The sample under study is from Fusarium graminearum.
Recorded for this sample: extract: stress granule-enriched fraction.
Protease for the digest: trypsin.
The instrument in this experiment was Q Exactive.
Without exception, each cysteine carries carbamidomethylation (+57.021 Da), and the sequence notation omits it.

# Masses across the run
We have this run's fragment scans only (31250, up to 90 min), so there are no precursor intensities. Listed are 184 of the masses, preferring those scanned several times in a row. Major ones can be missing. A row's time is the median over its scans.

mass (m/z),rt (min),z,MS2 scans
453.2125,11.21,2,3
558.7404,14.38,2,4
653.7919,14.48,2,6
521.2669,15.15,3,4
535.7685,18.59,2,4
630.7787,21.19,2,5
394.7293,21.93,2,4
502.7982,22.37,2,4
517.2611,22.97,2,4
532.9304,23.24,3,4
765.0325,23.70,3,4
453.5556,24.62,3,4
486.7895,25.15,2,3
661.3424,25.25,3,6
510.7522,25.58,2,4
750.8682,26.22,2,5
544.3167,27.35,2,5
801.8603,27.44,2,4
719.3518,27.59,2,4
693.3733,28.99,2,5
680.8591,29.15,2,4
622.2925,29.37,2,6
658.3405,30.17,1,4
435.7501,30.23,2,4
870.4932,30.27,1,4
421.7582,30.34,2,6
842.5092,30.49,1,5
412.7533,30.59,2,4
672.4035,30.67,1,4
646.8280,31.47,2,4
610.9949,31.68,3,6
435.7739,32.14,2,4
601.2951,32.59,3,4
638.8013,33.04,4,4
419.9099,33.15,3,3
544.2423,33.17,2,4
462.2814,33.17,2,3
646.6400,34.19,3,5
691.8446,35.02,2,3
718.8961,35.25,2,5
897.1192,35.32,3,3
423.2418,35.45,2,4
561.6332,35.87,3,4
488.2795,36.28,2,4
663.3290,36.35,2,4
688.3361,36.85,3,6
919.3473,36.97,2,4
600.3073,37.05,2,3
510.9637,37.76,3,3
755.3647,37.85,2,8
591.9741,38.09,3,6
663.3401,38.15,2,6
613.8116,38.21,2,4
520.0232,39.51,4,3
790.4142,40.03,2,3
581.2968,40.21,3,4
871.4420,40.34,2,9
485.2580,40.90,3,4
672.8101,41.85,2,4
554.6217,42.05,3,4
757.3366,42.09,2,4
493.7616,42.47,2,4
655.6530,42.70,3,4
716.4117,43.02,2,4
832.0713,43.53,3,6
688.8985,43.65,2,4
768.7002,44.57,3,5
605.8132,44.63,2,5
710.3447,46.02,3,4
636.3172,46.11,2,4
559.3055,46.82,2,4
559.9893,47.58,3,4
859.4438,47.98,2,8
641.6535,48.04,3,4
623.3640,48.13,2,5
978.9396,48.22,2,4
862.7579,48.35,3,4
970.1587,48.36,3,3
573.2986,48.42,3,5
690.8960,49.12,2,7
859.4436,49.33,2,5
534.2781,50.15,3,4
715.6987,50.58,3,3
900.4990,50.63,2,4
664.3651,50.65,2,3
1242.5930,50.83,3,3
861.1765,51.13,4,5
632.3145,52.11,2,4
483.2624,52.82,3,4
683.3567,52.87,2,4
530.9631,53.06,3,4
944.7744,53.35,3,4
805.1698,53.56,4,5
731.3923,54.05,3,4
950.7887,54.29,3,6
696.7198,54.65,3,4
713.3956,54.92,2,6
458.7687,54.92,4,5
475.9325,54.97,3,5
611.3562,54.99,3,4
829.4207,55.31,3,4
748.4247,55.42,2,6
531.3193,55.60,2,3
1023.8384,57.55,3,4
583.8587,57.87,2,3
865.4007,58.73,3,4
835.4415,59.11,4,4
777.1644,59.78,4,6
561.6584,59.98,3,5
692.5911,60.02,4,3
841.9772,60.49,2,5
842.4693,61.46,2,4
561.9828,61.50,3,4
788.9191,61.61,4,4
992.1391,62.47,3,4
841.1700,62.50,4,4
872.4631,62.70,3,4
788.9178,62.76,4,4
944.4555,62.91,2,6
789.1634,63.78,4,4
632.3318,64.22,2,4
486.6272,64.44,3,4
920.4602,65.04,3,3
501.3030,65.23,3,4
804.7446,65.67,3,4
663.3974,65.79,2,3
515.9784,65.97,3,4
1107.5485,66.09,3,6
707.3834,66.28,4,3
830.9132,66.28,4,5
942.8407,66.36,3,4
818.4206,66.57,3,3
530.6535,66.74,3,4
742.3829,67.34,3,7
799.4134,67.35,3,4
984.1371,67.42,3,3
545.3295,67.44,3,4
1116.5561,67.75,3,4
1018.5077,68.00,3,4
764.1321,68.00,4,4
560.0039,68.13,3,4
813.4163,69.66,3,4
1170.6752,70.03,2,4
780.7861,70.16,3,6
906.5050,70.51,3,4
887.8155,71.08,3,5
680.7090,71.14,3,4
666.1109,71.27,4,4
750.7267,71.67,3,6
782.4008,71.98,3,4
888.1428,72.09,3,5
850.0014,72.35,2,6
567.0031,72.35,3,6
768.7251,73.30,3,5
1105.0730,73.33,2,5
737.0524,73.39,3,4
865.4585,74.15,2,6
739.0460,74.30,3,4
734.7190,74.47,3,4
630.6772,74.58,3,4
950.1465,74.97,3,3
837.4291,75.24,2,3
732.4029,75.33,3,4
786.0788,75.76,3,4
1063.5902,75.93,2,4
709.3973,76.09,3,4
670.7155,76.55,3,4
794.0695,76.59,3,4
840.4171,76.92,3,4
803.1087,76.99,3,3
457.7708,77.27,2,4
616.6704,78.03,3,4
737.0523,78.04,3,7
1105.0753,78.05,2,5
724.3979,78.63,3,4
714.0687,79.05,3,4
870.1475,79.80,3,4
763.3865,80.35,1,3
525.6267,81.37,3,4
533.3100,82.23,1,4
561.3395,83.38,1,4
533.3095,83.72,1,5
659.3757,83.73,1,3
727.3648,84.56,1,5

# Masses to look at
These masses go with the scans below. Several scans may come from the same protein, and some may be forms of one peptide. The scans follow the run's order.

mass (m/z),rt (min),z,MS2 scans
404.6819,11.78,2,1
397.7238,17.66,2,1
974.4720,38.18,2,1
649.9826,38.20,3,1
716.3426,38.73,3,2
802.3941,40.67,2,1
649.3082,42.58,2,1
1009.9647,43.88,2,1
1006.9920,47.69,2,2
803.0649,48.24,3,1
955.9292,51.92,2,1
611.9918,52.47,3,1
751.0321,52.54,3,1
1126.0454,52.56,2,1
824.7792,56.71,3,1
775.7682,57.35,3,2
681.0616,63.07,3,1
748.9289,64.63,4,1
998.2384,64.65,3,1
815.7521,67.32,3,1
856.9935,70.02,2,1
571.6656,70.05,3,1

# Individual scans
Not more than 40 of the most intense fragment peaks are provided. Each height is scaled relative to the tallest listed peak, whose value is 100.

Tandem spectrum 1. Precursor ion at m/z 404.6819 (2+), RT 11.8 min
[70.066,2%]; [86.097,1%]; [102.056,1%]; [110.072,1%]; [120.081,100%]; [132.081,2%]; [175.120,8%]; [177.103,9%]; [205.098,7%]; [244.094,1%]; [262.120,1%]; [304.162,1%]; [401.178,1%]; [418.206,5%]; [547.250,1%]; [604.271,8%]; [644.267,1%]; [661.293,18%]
Annotation:
  102.056 imm(E)
  120.081 imm(F)
  175.120 y1
  177.103 a2
  205.098 b2
  244.094 int EN
  262.120 b3
  304.162 y2
  401.178 y3-NH3
  418.206 y3
  547.250 y4
  604.271 y5
  644.267 y6-NH3
  661.293 y6
Peptide: FGGENER
Reliability: high, 99%
Next best: nothing close
From: ER membrane protein complex subunit 2 (FUG_LOCUS343179, A0A2H3HEY4, Gibberella zeae)

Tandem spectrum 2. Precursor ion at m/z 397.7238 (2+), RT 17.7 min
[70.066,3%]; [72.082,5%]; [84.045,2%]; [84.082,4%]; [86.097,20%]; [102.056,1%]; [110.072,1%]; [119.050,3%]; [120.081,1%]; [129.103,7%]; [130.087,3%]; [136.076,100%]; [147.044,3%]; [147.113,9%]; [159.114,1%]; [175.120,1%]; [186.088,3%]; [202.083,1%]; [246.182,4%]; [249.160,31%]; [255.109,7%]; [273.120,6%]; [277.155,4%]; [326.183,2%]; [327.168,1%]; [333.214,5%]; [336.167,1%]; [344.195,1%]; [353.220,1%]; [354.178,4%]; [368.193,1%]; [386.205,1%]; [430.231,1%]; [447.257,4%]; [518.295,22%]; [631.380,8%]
Annotation:
  72.082 imm(V)
  84.082 imm(K-NH3)
  86.097 imm(L/I)
  129.103 y1-H2O
  130.087 y1-NH3
  136.076 imm(Y)
  147.113 y1
  186.088 int AN
  202.083 int NS
  246.182 y2
  249.160 a2
  255.109 int ANS-H2O
  273.120 int ANS
  277.155 b2
  333.214 y3
  386.205 int LANS
  430.231 y4-NH3
  447.257 y4
  518.295 y5
  631.380 y6
Peptide: YLANSVK
Reliability: high, 99%
Next best: nothing close
From: ER membrane protein complex subunit 2 (FUG_LOCUS343179, A0A2H3HEY4, Gibberella zeae)

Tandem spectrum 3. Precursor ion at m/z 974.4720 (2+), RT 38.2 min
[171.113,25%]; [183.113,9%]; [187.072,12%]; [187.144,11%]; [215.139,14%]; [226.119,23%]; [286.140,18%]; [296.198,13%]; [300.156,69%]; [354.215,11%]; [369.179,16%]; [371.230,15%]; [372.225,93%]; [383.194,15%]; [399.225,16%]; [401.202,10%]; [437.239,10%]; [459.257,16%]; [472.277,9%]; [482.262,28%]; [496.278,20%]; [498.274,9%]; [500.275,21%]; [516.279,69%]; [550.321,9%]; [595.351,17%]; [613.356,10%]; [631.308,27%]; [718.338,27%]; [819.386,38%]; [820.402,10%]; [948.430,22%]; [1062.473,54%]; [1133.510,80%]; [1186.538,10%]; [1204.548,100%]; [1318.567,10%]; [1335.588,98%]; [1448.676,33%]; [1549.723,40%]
Annotation:
  171.113 b2
  187.072 int GE
  187.144 int TL-CO
  215.139 int TL
  226.119 int PQ
  286.140 int GEV
  300.156 b3
  354.215 y3-H2O
  371.230 a4
  372.225 y3
  399.225 b4
  459.257 y4
  472.277 a5
  482.262 b5-H2O
  498.274 y5-H2O
  500.275 b5
  516.279 y5
  595.351 b6-H2O
  613.356 b6
  631.308 y6
  718.338 y7
  819.386 y8
  948.430 y9
  1062.473 y10
  1133.510 y11
  1186.538 y12-H2O
  1204.548 y12
  1318.567 y13-NH3
  1335.588 y13
  1448.676 y14
  1549.723 y15
Peptide: LGEVTLMAANETSDGSPQK
Reliability: high, 99%
Next best: nothing close
From: ER membrane protein complex subunit 2 (FUG_LOCUS343179, A0A2H3HEY4, Gibberella zeae)

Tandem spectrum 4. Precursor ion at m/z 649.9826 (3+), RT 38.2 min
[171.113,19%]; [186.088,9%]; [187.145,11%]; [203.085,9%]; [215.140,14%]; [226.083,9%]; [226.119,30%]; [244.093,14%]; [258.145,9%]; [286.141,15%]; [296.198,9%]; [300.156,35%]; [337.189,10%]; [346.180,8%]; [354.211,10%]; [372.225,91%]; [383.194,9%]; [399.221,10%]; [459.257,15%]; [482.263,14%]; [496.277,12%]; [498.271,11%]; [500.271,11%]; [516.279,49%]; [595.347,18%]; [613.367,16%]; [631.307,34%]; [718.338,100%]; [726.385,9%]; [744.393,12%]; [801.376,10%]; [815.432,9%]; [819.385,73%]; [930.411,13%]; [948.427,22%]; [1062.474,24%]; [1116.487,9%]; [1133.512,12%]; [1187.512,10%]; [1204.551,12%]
The same neutral mass as scan 3, in a different charge state and at about the same time. The peaks in common include that scan's y5, y6, y7, y8, y9, y10, y11 and y12.
Annotation:
  171.113 b2
  186.088 int AN
  187.145 int TL-CO
  203.085 int MA
  215.140 int TL
  226.083 int NE-H2O
  226.119 int PQ
  244.093 int NE
  258.145 y2-NH3
  286.141 int GEV
  300.156 b3
  346.180 int TLM
  372.225 y3
  399.221 b4
  459.257 y4
  482.263 b5-H2O
  498.271 y5-H2O
  500.271 b5
  516.279 y5
  595.347 b6-H2O
  631.307 y6
  718.338 y7
  726.385 b7-H2O
  744.393 b7
  801.376 y8-H2O
  815.432 b8
  819.385 y8
  930.411 y9-H2O
  948.427 y9
  1062.474 y10
  1116.487 y11-NH3
  1133.512 y11
  1187.512 y12-NH3
  1204.551 y12
Peptide: LGEVTLMAANETSDGSPQK
Reliability: high, 99%
Next best: nothing close
From: ER membrane protein complex subunit 2 (FUG_LOCUS343179, A0A2H3HEY4, Gibberella zeae)

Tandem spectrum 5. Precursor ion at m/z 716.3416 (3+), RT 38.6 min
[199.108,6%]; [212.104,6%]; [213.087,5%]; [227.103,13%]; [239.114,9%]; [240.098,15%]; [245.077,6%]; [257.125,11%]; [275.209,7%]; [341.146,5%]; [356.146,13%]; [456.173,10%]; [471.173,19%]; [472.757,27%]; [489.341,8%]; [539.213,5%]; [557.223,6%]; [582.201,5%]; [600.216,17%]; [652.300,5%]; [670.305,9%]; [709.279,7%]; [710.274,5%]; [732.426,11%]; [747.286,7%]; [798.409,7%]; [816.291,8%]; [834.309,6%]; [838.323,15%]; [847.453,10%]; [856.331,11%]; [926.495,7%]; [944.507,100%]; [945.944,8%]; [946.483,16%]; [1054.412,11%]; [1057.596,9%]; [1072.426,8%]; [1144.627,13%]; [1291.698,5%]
Annotation:
  199.108 int PE-CO
  213.087 int PD
  227.103 int PE
  239.114 b2-H2O
  240.098 b2-NH3
  245.077 int ED
  257.125 b2
  275.209 y2
  341.146 int PDQ
  356.146 int PEE
  456.173 int PDQD
  471.173 int PEED
  472.757 y8²⁺
  489.341 y4
  557.223 int PDQDT
  600.216 int PEEDE
  670.305 int PDQDTL
  709.279 b6-H2O
  732.426 y6
  747.286 int PEEDEF
  838.323 b7-H2O
  847.453 y7
  856.331 b7
  926.495 y8-H2O
  944.507 y8
  1057.596 y9
  1072.426 b9-H2O
  1144.627 y10
  1291.698 y11
Peptide: QQPEEDEFSLPDQDTLKK
Reliability: high, 99%
Next best: nothing close
From: ER membrane protein complex subunit 2 (FUG_LOCUS343179, A0A2H3HEY4, Gibberella zeae)

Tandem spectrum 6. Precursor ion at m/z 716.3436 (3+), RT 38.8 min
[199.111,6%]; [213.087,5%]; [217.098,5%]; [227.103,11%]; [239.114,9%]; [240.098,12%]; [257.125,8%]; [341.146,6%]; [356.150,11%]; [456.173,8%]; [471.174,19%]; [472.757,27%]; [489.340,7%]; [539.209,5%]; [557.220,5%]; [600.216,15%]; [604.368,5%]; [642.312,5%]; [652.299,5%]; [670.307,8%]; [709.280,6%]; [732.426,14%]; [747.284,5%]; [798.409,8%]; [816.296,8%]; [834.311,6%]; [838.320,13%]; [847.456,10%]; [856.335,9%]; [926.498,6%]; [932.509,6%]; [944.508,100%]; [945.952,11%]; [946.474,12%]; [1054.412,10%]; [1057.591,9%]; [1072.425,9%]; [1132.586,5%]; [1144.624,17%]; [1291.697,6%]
Same precursor as scan 5 and at about the same time. Recurring here: that scan's y4, y6, y7, y8, y8²⁺, y9, y10 and y11.
Annotation:
  213.087 int PD
  227.103 int PE
  239.114 b2-H2O
  240.098 b2-NH3
  257.125 b2
  341.146 int PDQ
  456.173 int PDQD
  471.174 int PEED
  472.757 y8²⁺
  489.340 y4
  557.220 int PDQDT
  600.216 int PEEDE
  604.368 y5
  670.307 int PDQDTL
  709.280 b6-H2O
  732.426 y6
  747.284 int PEEDEF
  838.320 b7-H2O
  847.456 y7
  856.335 b7
  926.498 y8-H2O
  944.508 y8
  945.952 y16²⁺
  1057.591 y9
  1072.425 b9-H2O
  1144.624 y10
  1291.697 y11
Peptide: QQPEEDEFSLPDQDTLKK
Reliability: high, 99%
Next best: nothing close
From: ER membrane protein complex subunit 2 (FUG_LOCUS343179, A0A2H3HEY4, Gibberella zeae)

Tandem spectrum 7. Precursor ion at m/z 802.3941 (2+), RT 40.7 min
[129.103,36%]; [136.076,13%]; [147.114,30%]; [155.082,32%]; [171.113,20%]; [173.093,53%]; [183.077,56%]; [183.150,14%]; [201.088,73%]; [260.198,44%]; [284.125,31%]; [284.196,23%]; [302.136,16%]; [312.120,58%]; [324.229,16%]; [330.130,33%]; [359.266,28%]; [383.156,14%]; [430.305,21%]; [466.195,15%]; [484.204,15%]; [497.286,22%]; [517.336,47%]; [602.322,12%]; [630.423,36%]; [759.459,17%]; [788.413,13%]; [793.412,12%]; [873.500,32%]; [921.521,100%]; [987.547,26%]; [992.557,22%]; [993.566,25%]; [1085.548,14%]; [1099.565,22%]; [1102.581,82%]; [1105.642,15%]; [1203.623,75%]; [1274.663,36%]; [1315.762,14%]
Annotation:
  129.103 y1-H2O
  147.114 y1
  171.113 int AV
  173.093 a2
  183.077 b2-H2O
  201.088 b2
  260.198 y2
  284.196 int AVL
  302.136 a3
  312.120 b3-H2O
  330.130 b3
  359.266 y3
  383.156 b4-H2O
  430.305 y4
  484.204 b5-H2O
  517.336 y5
  602.322 y11²⁺
  630.423 y6
  759.459 y7
  873.500 y8
  987.547 y9
  1085.548 y10-NH3
  1102.581 y10
  1203.623 y11
  1274.663 y12
Peptide: EAEATN[+0.9840]NNELSAVLK
Reliability: fairly high, 95%
Next best: nothing close
From: ER membrane protein complex subunit 2 (FUG_LOCUS343179, A0A2H3HEY4, Gibberella zeae)

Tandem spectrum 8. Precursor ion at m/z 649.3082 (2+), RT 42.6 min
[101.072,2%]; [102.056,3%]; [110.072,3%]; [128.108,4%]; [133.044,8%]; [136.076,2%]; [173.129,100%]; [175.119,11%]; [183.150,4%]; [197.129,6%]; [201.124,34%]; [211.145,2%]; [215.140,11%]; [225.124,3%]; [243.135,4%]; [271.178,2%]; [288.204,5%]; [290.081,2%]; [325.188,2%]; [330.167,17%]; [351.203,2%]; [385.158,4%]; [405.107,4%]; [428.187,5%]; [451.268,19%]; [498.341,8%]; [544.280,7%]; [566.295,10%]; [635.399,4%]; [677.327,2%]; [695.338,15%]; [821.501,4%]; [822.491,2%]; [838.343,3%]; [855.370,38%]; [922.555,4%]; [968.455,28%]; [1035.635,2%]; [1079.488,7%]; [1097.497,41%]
Annotation:
  102.056 imm(E)
  133.044 imm(C(cam))
  136.076 imm(Y)
  173.129 a2
  175.119 y1
  201.124 b2
  215.140 int IE-CO
  225.124 int IE-H2O
  243.135 int IE
  271.178 y2-NH3
  288.204 y2
  290.081 int CE
  330.167 b3
  405.107 int CED
  428.187 y6²⁺
  451.268 y3
  566.295 y4
  677.327 y5-H2O
  695.338 y5
  838.343 y6-NH3
  855.370 y6
  968.455 y7
  1079.488 y8-H2O
  1097.497 y8
Peptide: SIELCEDYLR
Reliability: high, 99%
Next best: nothing close
From: ER membrane protein complex subunit 2 (FUG_LOCUS343179, A0A2H3HEY4, Gibberella zeae)

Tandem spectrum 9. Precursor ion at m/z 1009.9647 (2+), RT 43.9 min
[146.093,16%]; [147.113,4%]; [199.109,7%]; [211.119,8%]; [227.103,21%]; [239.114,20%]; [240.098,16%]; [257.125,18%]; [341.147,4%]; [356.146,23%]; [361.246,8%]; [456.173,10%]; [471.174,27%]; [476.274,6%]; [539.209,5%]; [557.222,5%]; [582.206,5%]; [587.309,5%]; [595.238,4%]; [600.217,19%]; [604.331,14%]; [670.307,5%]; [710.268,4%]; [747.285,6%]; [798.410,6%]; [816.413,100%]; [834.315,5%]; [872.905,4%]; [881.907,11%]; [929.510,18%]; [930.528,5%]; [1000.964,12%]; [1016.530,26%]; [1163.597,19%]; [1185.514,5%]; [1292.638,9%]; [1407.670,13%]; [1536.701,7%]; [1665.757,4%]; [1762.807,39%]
Compared with scan 5, the neutral mass is about 128.09 Da lighter. Recurring here: scan 5's b2. Shifted by that mass: that scan's y4 to 361.246 (y3 here), y6 to 604.331 (y5 here), y8 to 816.413 (y7 here), y10 to 1016.530 (y9 here), y11 to 1163.597 (y10 here).
Annotation:
  147.113 y1
  199.109 int PE-CO
  227.103 int PE
  239.114 b2-H2O
  240.098 b2-NH3
  257.125 b2
  341.147 int PDQ
  356.146 int PEE
  361.246 y3
  456.173 int PDQD
  471.174 int PEED
  476.274 y4
  557.222 int PDQDT
  587.309 y5-NH3
  595.238 b5-NH3
  600.217 int PEEDE
  604.331 y5
  670.307 int PDQDTL
  710.268 b6-NH3
  747.285 int PEEDEF
  816.413 y7
  872.905 y15-H2O²⁺
  881.907 y15²⁺
  1000.964 p-H2O²⁺
  1016.530 y9
  1163.597 y10
  1185.514 b10-H2O
  1292.638 y11
  1407.670 y12
  1536.701 y13
  1665.757 y14
  1762.807 y15
Peptide: QQPEEDEFSLPDQDTLK
Reliability: high, 99%
Next best: nothing close
From: ER membrane protein complex subunit 2 (FUG_LOCUS343179, A0A2H3HEY4, Gibberella zeae)

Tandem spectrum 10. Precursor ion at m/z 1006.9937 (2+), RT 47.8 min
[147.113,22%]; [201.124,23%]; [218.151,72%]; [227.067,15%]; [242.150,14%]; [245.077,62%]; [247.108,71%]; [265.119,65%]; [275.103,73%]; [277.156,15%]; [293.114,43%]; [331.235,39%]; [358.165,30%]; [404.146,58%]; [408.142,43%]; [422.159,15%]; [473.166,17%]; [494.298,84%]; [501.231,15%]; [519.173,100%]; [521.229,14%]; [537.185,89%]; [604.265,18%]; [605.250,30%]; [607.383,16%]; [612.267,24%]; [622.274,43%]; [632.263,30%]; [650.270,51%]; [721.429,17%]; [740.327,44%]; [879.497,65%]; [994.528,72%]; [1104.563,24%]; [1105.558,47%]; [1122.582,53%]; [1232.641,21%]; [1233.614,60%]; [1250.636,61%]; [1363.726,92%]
Annotation:
  147.113 y1
  201.124 y2-NH3
  218.151 y2
  227.067 int ED-H2O
  242.150 int LQ
  245.077 int ED
  265.119 a2
  275.103 b2-H2O
  277.156 int IY
  293.114 b2
  331.235 y3
  358.165 int EDI
  404.146 b3-H2O
  408.142 int YED
  422.159 b3
  494.298 y4
  519.173 b4-H2O
  521.229 int YEDI
  537.185 b4
  607.383 y5
  622.274 a5
  632.263 b5-H2O
  650.270 b5
  721.429 y6
  879.497 y8
  994.528 y9
  1104.563 y10-H2O
  1105.558 y10-NH3
  1122.582 y10
  1232.641 y11-H2O
  1233.614 y11-NH3
  1250.636 y11
  1363.726 y12
Peptide: EYEDILQQDGTNIYIAK
Reliability: high, 99%
Next best: nothing close
From: ER membrane protein complex subunit 2 (FUG_LOCUS343179, A0A2H3HEY4, Gibberella zeae)

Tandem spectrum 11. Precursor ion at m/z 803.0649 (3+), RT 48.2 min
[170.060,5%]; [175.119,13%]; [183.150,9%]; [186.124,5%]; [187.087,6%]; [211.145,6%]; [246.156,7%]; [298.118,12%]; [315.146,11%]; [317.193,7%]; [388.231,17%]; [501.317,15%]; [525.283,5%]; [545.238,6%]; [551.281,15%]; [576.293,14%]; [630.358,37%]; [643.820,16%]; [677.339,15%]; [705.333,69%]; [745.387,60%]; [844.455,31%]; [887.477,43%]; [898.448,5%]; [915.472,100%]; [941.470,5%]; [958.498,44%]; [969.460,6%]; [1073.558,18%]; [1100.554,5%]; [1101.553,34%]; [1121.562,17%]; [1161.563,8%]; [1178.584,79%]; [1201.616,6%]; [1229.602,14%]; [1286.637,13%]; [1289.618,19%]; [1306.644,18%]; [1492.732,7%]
Annotation:
  175.119 y1
  183.150 int PL-CO
  211.145 int PL
  246.156 y2
  315.146 int WQ
  317.193 y3
  388.231 y4
  501.317 y5
  525.283 int PLWQ
  551.281 b9²⁺
  576.293 b5
  630.358 y6
  643.820 b11²⁺
  677.339 a6
  705.333 b6
  745.387 y7
  844.455 y8
  887.477 a8
  898.448 b8-NH3
  915.472 b8
  941.470 y9-NH3
  958.498 y9
  1073.558 a9
  1101.553 b9
  1121.562 y10
  1161.563 y11-NH3
  1178.584 y11
  1201.616 a10
  1229.602 b10
  1286.637 b11
  1289.618 y12-NH3
  1306.644 y12
  1492.732 y13
Peptide: RYGAQEPLWQGYNVDEIAAAR
Reliability: high, 99%
Next best: nothing close
From: ER membrane protein complex subunit 2 (FUG_LOCUS343179, A0A2H3HEY4, Gibberella zeae)

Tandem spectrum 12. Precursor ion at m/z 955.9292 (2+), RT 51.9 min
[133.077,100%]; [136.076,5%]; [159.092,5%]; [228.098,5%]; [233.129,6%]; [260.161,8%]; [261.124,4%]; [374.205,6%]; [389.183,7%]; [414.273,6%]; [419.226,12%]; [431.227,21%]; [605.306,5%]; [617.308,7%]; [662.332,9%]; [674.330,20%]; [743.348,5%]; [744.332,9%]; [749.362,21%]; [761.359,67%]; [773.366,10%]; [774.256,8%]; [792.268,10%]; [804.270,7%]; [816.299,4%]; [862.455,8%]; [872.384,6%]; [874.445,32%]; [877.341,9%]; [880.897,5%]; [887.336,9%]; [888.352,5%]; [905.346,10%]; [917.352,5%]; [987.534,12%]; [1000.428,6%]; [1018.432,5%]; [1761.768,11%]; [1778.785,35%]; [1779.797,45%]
Annotation: nothing assigned
Peptide: no confident match

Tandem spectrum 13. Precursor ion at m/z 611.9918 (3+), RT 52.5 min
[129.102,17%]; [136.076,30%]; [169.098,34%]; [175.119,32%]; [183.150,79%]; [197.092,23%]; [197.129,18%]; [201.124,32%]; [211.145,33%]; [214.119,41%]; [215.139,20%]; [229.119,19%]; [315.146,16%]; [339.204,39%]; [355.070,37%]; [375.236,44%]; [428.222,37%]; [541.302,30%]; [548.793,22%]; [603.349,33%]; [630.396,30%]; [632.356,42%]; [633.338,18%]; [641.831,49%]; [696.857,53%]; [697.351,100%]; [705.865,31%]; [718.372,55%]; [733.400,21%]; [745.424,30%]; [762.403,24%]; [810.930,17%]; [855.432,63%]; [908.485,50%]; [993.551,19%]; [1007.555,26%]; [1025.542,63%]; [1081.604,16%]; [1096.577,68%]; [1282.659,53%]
Annotation: nothing assigned
Peptide: no confident match

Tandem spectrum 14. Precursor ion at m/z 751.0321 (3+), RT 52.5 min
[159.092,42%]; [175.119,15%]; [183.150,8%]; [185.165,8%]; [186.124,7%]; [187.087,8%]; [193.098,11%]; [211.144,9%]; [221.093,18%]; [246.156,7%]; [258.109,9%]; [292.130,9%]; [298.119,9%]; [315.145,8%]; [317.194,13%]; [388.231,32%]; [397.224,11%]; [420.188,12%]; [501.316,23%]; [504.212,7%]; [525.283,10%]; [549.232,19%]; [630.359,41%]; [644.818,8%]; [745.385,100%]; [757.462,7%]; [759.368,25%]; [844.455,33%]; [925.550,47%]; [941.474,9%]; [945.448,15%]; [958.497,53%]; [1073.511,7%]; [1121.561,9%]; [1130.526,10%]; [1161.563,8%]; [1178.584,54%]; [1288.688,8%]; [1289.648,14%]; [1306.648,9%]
Against scan 11, this peptide measures about 156.10 Da lighter. The peaks in common include that scan's y5, y6, y7, y8, y9, y10, y11 and y12. Shifted by that mass: scan 11's b5 to 420.188 (b4 here), b6 to 549.232 (b5 here), b8 to 759.368 (b7 here), b9 to 945.448 (b8 here), b10 to 1073.511 (b9 here).
Annotation:
  159.092 imm(W)
  175.119 y1
  183.150 int PL-CO
  193.098 a2
  211.144 int PL
  221.093 b2
  246.156 y2
  258.109 int QE
  292.130 b3
  315.145 int WQ
  317.194 y3
  388.231 y4
  397.224 int PLW
  420.188 b4
  501.316 y5
  525.283 int PLWQ
  549.232 b5
  630.359 y6
  644.818 y12-H2O²⁺
  745.385 y7
  759.368 b7
  844.455 y8
  941.474 y9-NH3
  945.448 b8
  958.497 y9
  1073.511 b9
  1121.561 y10
  1130.526 b10
  1161.563 y11-NH3
  1178.584 y11
  1306.648 y12
Peptide: YGAQEPLWQGYNVDEIAAAR
Reliability: high, 99%
Next best: nothing close
From: ER membrane protein complex subunit 2 (FUG_LOCUS343179, A0A2H3HEY4, Gibberella zeae)

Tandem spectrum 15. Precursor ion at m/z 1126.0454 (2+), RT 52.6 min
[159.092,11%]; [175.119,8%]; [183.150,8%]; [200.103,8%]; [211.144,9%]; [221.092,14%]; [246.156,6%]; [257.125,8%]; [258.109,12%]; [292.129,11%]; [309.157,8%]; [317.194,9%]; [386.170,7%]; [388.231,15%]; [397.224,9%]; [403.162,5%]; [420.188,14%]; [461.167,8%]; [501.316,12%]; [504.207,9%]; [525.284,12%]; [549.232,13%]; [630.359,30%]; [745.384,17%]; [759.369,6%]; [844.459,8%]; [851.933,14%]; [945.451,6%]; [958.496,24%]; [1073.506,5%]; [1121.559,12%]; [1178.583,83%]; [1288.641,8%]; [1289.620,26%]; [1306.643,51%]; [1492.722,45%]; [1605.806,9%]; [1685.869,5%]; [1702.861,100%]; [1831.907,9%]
Same neutral mass as scan 14, in a different charge state and at about the same time. Recurring here: that scan's y5, y6, y7, y8, y9, y10, y11 and y12.
Annotation:
  159.092 imm(W)
  175.119 y1
  183.150 int PL-CO
  200.103 int AQ
  211.144 int PL
  221.092 b2
  246.156 y2
  257.125 int GAQ
  258.109 int QE
  292.129 b3
  317.194 y3
  386.170 int GAQE
  388.231 y4
  397.224 int PLW
  403.162 b4-NH3
  420.188 b4
  501.316 y5
  525.284 int PLWQ
  549.232 b5
  630.359 y6
  745.384 y7
  759.369 b7
  844.459 y8
  851.933 y15²⁺
  945.451 b8
  958.496 y9
  1073.506 b9
  1121.559 y10
  1178.583 y11
  1288.641 y12-H2O
  1289.620 y12-NH3
  1306.643 y12
  1492.722 y13
  1605.806 y14
  1702.861 y15
  1831.907 y16
Peptide: YGAQEPLWQGYNVDEIAAAR
Reliability: high, 99%
Next best: nothing close
From: ER membrane protein complex subunit 2 (FUG_LOCUS343179, A0A2H3HEY4, Gibberella zeae)

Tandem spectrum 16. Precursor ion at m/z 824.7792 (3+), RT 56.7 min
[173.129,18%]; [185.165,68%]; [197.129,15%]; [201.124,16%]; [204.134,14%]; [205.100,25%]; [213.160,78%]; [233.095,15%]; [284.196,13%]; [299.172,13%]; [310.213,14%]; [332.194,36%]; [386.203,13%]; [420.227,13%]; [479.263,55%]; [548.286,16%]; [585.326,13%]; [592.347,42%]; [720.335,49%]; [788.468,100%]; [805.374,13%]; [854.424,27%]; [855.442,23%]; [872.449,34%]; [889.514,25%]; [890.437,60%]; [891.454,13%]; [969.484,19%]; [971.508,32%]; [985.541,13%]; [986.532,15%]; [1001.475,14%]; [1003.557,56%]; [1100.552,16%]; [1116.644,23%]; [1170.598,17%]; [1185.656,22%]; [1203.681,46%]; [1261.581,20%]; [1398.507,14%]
Annotation:
  173.129 int SL-CO
  185.165 a2
  197.129 int PV
  201.124 int SL
  204.134 y2
  213.160 b2
  284.196 b3
  299.172 int VQA
  310.213 int PVI
  332.194 y4
  386.203 int TGVQ
  479.263 y5
  585.326 b6
  592.347 y6
  788.468 y8
  854.424 b9-H2O
  889.514 y9
  971.508 b10
  985.541 y10-H2O
  986.532 y10-NH3
  1003.557 y10
  1116.644 y11
  1170.598 b12
  1185.656 y12-H2O
  1203.681 y12
Peptide: VLATAEETGVQAVSLNTPVIFGAGK
Reliability: high, 99%
Next best: nothing close
From: NAD-dependent epimerase/dehydratase domain-containing protein (MDCFG202_LOCUS543591, A0A9N8WY45, Gibberella zeae)
Another precursor seems to contribute: VLVLDEADNMLDQQGLGDQCLK/3 at m/z 825.40, with y3 420.227, y4 548.286, y6 720.335, b8 855.442, y8 890.437, y11 1261.581

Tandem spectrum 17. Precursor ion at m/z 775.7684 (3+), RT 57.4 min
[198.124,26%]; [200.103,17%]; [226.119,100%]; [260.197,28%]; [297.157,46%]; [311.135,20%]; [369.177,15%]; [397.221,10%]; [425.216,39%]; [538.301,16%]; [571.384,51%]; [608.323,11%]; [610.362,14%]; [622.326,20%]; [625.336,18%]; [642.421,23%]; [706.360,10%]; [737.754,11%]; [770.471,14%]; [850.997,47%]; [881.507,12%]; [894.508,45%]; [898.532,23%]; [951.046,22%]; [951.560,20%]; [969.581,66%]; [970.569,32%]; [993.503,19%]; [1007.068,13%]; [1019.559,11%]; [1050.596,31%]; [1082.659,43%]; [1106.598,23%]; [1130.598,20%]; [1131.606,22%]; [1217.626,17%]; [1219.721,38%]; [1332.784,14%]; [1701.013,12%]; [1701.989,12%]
Annotation:
  198.124 a2
  200.103 int QA
  226.119 b2
  260.197 y2
  297.157 b3
  369.177 int PAEA
  397.221 a4
  425.216 b4
  538.301 b5
  571.384 y5
  610.362 y11²⁺
  622.326 b12²⁺
  625.336 b6
  642.421 y6
  770.471 y7
  850.997 y16²⁺
  881.507 y8-NH3
  894.508 y17²⁺
  898.532 y8
  951.046 y18²⁺
  951.560 y9-H2O
  969.581 y9
  993.503 b10
  1050.596 y20²⁺
  1082.659 y10
  1106.598 b11
  1219.721 y11
Peptide: PQAQLSPAEALHLAQQAPTILK
Reliability: high, 99%
Next best: nothing close
From: ER membrane protein complex subunit 2 (FUG_LOCUS343179, A0A2H3HEY4, Gibberella zeae)

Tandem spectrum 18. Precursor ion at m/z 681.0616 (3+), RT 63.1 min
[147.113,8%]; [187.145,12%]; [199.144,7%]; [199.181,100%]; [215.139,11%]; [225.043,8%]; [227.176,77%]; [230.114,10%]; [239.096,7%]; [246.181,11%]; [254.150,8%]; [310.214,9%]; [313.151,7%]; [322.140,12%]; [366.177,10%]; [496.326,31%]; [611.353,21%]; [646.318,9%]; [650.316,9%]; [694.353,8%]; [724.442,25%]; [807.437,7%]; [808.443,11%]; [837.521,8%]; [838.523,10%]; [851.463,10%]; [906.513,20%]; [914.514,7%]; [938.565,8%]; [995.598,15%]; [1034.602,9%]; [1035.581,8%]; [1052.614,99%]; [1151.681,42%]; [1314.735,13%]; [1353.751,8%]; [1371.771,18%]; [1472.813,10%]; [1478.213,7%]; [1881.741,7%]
Annotation:
  147.113 y1
  187.145 int LT-CO
  199.181 a2
  215.139 int LT
  227.176 b2
  230.114 int TGA
  246.181 y2
  322.140 int TGY
  366.177 int LDH
  496.326 y4
  611.353 y5
  724.442 y6
  837.521 y7
  851.463 y17²⁺
  938.565 y8
  995.598 y9
  1034.602 y10-H2O
  1035.581 y10-NH3
  1052.614 y10
  1151.681 y11
  1314.735 y12
  1353.751 y13-H2O
  1371.771 y13
  1472.813 y14
Peptide: ILLTGATGYVGGTILDHLVK
Reliability: high, 99%
Next best: nothing close
From: NAD-dependent epimerase/dehydratase domain-containing protein (MDCFG202_LOCUS543591, A0A9N8WY45, Gibberella zeae)

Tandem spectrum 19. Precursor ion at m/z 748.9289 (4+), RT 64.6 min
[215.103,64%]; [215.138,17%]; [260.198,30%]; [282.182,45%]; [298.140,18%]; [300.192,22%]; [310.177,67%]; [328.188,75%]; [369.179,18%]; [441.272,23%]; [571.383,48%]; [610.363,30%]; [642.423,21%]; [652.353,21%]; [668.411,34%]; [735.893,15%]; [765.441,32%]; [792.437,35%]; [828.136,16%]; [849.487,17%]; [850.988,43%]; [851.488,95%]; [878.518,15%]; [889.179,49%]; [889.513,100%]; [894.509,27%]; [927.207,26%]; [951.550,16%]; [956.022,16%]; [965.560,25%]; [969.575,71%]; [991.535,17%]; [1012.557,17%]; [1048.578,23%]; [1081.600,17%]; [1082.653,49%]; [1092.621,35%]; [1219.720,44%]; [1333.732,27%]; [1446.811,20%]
Compared with scan 17, this peptide measures about 667.40 Da heavier. Recurring here: that scan's y5, y6, y9, y10, y11, y11²⁺, y16²⁺ and y17²⁺. Moved by the same mass, divided by the ion's charge: that scan's b4 to 1092.621 (b10 here), b12²⁺ to 956.022 (b18²⁺ here).
Annotation:
  215.103 b2
  215.138 int TL
  260.198 y2
  298.140 int PAE
  300.192 a3
  310.177 b3-H2O
  328.188 b3
  369.179 int PAEA
  441.272 b4
  571.383 y5
  610.363 y11²⁺
  642.423 y6
  668.411 b6
  850.988 y16²⁺
  851.488 y24³⁺
  889.179 y25³⁺
  889.513 y25³⁺ M+1
  894.509 y17²⁺
  956.022 b18²⁺
  969.575 y9
  1082.653 y10
  1092.621 b10
  1219.720 y11
Peptide: [+42.0106]-ATLLARPQAQLSPAEALHLAQQAPTILK
Reliability: fairly high, 90%
Next best: nothing close
From: ER membrane protein complex subunit 2 (FUG_LOCUS343179, A0A2H3HEY4, Gibberella zeae)

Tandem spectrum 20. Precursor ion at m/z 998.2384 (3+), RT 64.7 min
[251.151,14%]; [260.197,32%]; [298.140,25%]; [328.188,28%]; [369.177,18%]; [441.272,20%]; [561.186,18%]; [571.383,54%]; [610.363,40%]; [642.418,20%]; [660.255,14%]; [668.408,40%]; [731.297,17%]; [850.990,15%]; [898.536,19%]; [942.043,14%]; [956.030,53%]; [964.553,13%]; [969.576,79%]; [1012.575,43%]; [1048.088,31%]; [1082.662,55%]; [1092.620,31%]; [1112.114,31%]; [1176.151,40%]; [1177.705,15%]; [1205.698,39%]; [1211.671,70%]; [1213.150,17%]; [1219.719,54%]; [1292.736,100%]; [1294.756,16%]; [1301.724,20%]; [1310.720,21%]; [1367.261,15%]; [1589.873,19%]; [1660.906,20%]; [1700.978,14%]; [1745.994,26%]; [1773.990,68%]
Same neutral mass as scan 19, in a different charge state and at about the same time. Shared peaks include scan 19's y2, y5, y6, y9, y10, y11, y11²⁺ and y16²⁺.
Annotation:
  251.151 int LH
  260.197 y2
  298.140 int PAE
  328.188 b3
  369.177 int PAEA
  441.272 b4
  571.383 y5
  610.363 y11²⁺
  642.418 y6
  668.408 b6
  850.990 y16²⁺
  898.536 y8
  942.043 y18-H2O²⁺
  956.030 b18²⁺
  964.553 b9
  969.576 y9
  1012.575 b19²⁺
  1048.088 b20²⁺
  1082.662 y10
  1092.620 b10
  1112.114 b21²⁺
  1176.151 b22²⁺
  1177.705 a11
  1205.698 b11
  1211.671 b23²⁺
  1219.719 y11
  1292.736 b12
  1301.724 b25-H2O²⁺
  1310.720 b25²⁺
  1367.261 b26²⁺
  1589.873 b15
  1660.906 b16
  1700.978 y16
  1745.994 a17
  1773.990 b17
Peptide: [+42.0106]-ATLLARPQAQLSPAEALHLAQQAPTILK
Reliability: high, 99%
Next best: nothing close
From: ER membrane protein complex subunit 2 (FUG_LOCUS343179, A0A2H3HEY4, Gibberella zeae)

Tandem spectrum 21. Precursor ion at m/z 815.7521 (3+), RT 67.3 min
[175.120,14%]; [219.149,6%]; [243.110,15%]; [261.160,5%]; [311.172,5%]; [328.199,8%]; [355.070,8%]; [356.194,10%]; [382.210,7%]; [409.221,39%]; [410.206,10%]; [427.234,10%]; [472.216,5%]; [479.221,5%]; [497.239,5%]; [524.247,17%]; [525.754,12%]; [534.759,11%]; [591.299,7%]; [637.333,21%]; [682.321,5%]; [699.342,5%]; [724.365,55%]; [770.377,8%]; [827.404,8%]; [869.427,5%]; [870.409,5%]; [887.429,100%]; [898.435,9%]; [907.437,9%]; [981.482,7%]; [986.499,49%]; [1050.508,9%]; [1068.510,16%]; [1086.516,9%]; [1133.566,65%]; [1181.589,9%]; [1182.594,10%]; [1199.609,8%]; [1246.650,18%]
Annotation: nothing assigned
Peptide: no peptide assigned

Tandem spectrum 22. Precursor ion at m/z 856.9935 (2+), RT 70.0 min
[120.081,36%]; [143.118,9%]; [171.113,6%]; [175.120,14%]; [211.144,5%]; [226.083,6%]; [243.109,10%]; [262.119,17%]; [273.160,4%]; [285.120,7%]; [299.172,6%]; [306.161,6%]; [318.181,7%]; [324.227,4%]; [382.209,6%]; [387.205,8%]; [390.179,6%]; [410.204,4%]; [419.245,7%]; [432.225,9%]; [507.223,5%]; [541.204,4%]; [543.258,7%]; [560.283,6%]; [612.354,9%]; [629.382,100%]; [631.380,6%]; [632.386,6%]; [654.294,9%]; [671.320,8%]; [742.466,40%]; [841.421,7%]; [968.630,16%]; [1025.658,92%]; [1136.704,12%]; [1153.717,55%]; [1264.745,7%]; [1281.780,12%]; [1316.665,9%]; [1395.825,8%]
Annotation:
  120.081 imm(F)
  143.118 a2
  171.113 b2
  175.120 y1
  211.144 int IP
  243.109 int NQ
  262.119 int FN
  299.172 int QGI
  306.161 y2
  318.181 b3
  324.227 int IIP
  390.179 int FNQ
  419.245 y3
  432.225 b4
  543.258 b5-NH3
  560.283 b5
  612.354 y5-NH3
  629.382 y5
  671.320 b6-NH3
  742.466 y6
  841.421 b8-NH3
  968.630 y8
  1025.658 y9
  1153.717 y10
  1264.745 y11-NH3
  1281.780 y11
  1395.825 y12
Peptide: GLFNQQGIIIPIIMR
Reliability: high, 99%
Next best: nothing close
From: NAD-dependent epimerase/dehydratase domain-containing protein (MDCFG202_LOCUS543591, A0A9N8WY45, Gibberella zeae)

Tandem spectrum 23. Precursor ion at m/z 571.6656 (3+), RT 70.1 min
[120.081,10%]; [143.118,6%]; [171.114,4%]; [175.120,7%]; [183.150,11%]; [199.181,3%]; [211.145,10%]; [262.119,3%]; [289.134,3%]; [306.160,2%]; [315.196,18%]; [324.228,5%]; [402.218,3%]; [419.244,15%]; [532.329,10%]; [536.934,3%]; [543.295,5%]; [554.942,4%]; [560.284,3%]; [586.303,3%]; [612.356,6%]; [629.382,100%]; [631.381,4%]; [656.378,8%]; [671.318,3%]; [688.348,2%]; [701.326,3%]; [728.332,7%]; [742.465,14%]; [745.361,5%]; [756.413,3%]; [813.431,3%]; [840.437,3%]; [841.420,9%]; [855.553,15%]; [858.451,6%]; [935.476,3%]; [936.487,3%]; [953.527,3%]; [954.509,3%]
Same neutral mass as scan 22, at another charge and at about the same time. The peaks in common include that scan's b2, b5, y1, y2, y3, y5 and y6.
Annotation:
  120.081 imm(F)
  143.118 a2
  171.114 b2
  175.120 y1
  183.150 int IP-CO
  211.145 int IP
  262.119 int FN
  289.134 y2-NH3
  306.160 y2
  315.196 y5²⁺
  324.228 int IIP
  402.218 y3-NH3
  419.244 y3
  532.329 y4
  560.284 b5
  612.356 y5-NH3
  629.382 y5
  671.318 b6-NH3
  688.348 b6
  728.332 b7-NH3
  742.465 y6
  745.361 b7
  840.437 b8-H2O
  841.420 b8-NH3
  855.553 y7
  858.451 b8
  953.527 b9-H2O
  954.509 b9-NH3
Peptide: GLFNQQGIIIPIIMR
Reliability: high, 99%
Next best: nothing close
From: NAD-dependent epimerase/dehydratase domain-containing protein (MDCFG202_LOCUS543591, A0A9N8WY45, Gibberella zeae)

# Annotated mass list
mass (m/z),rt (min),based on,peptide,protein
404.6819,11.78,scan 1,FGGENER,ER membrane protein complex subunit 2 (A0A2H3HEY4)
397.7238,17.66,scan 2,YLANSVK,ER membrane protein complex subunit 2 (A0A2H3HEY4)
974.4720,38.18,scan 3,LGEVTLMAANETSDGSPQK,ER membrane protein complex subunit 2 (A0A2H3HEY4)
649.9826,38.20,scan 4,LGEVTLMAANETSDGSPQK,ER membrane protein complex subunit 2 (A0A2H3HEY4)
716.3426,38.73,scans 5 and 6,QQPEEDEFSLPDQDTLKK,ER membrane protein complex subunit 2 (A0A2H3HEY4)
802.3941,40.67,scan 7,EAEATN[+0.9840]NNELSAVLK,ER membrane protein complex subunit 2 (A0A2H3HEY4)
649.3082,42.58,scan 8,SIELCEDYLR,ER membrane protein complex subunit 2 (A0A2H3HEY4)
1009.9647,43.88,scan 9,QQPEEDEFSLPDQDTLK,ER membrane protein complex subunit 2 (A0A2H3HEY4)
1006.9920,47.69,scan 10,EYEDILQQDGTNIYIAK,ER membrane protein complex subunit 2 (A0A2H3HEY4)
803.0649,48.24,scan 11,RYGAQEPLWQGYNVDEIAAAR,ER membrane protein complex subunit 2 (A0A2H3HEY4)
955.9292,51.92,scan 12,not assigned,-
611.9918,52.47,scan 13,not assigned,-
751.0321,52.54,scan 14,YGAQEPLWQGYNVDEIAAAR,ER membrane protein complex subunit 2 (A0A2H3HEY4)
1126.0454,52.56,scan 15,YGAQEPLWQGYNVDEIAAAR,ER membrane protein complex subunit 2 (A0A2H3HEY4)
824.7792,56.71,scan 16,VLATAEETGVQAVSLNTPVIFGAGK,NAD-dependent epimerase/dehydratase domain-containing protein (A0A9N8WY45)
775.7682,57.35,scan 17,PQAQLSPAEALHLAQQAPTILK,ER membrane protein complex subunit 2 (A0A2H3HEY4)
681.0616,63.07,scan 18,ILLTGATGYVGGTILDHLVK,NAD-dependent epimerase/dehydratase domain-containing protein (A0A9N8WY45)
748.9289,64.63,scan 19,[+42.0106]-ATLLARPQAQLSPAEALHLAQQAPTILK,ER membrane protein complex subunit 2 (A0A2H3HEY4)
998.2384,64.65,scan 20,[+42.0106]-ATLLARPQAQLSPAEALHLAQQAPTILK,ER membrane protein complex subunit 2 (A0A2H3HEY4)
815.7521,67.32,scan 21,not assigned,-
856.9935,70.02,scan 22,GLFNQQGIIIPIIMR,NAD-dependent epimerase/dehydratase domain-containing protein (A0A9N8WY45)
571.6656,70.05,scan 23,GLFNQQGIIIPIIMR,NAD-dependent epimerase/dehydratase domain-containing protein (A0A9N8WY45)

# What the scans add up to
- Scans 1, 2, 3, 4, 5, 6, 7, 8, 9, 10, 11, 14, 15, 17, 19 and 20: 12 peptides of ER membrane protein complex subunit 2 (FUG_LOCUS343179, A0A2H3HEY4, Gibberella zeae). These scans cover residues 2-29, 83-89, 99-130, 200-225, 230-239, 261-278 and 293-313 of its 325 residues.
- Scans 16, 18, 22 and 23: 3 peptides of NAD-dependent epimerase/dehydratase domain-containing protein (MDCFG202_LOCUS543591, A0A9N8WY45, Gibberella zeae). These scans cover residues 9-28 and 170-209 of its 379 residues.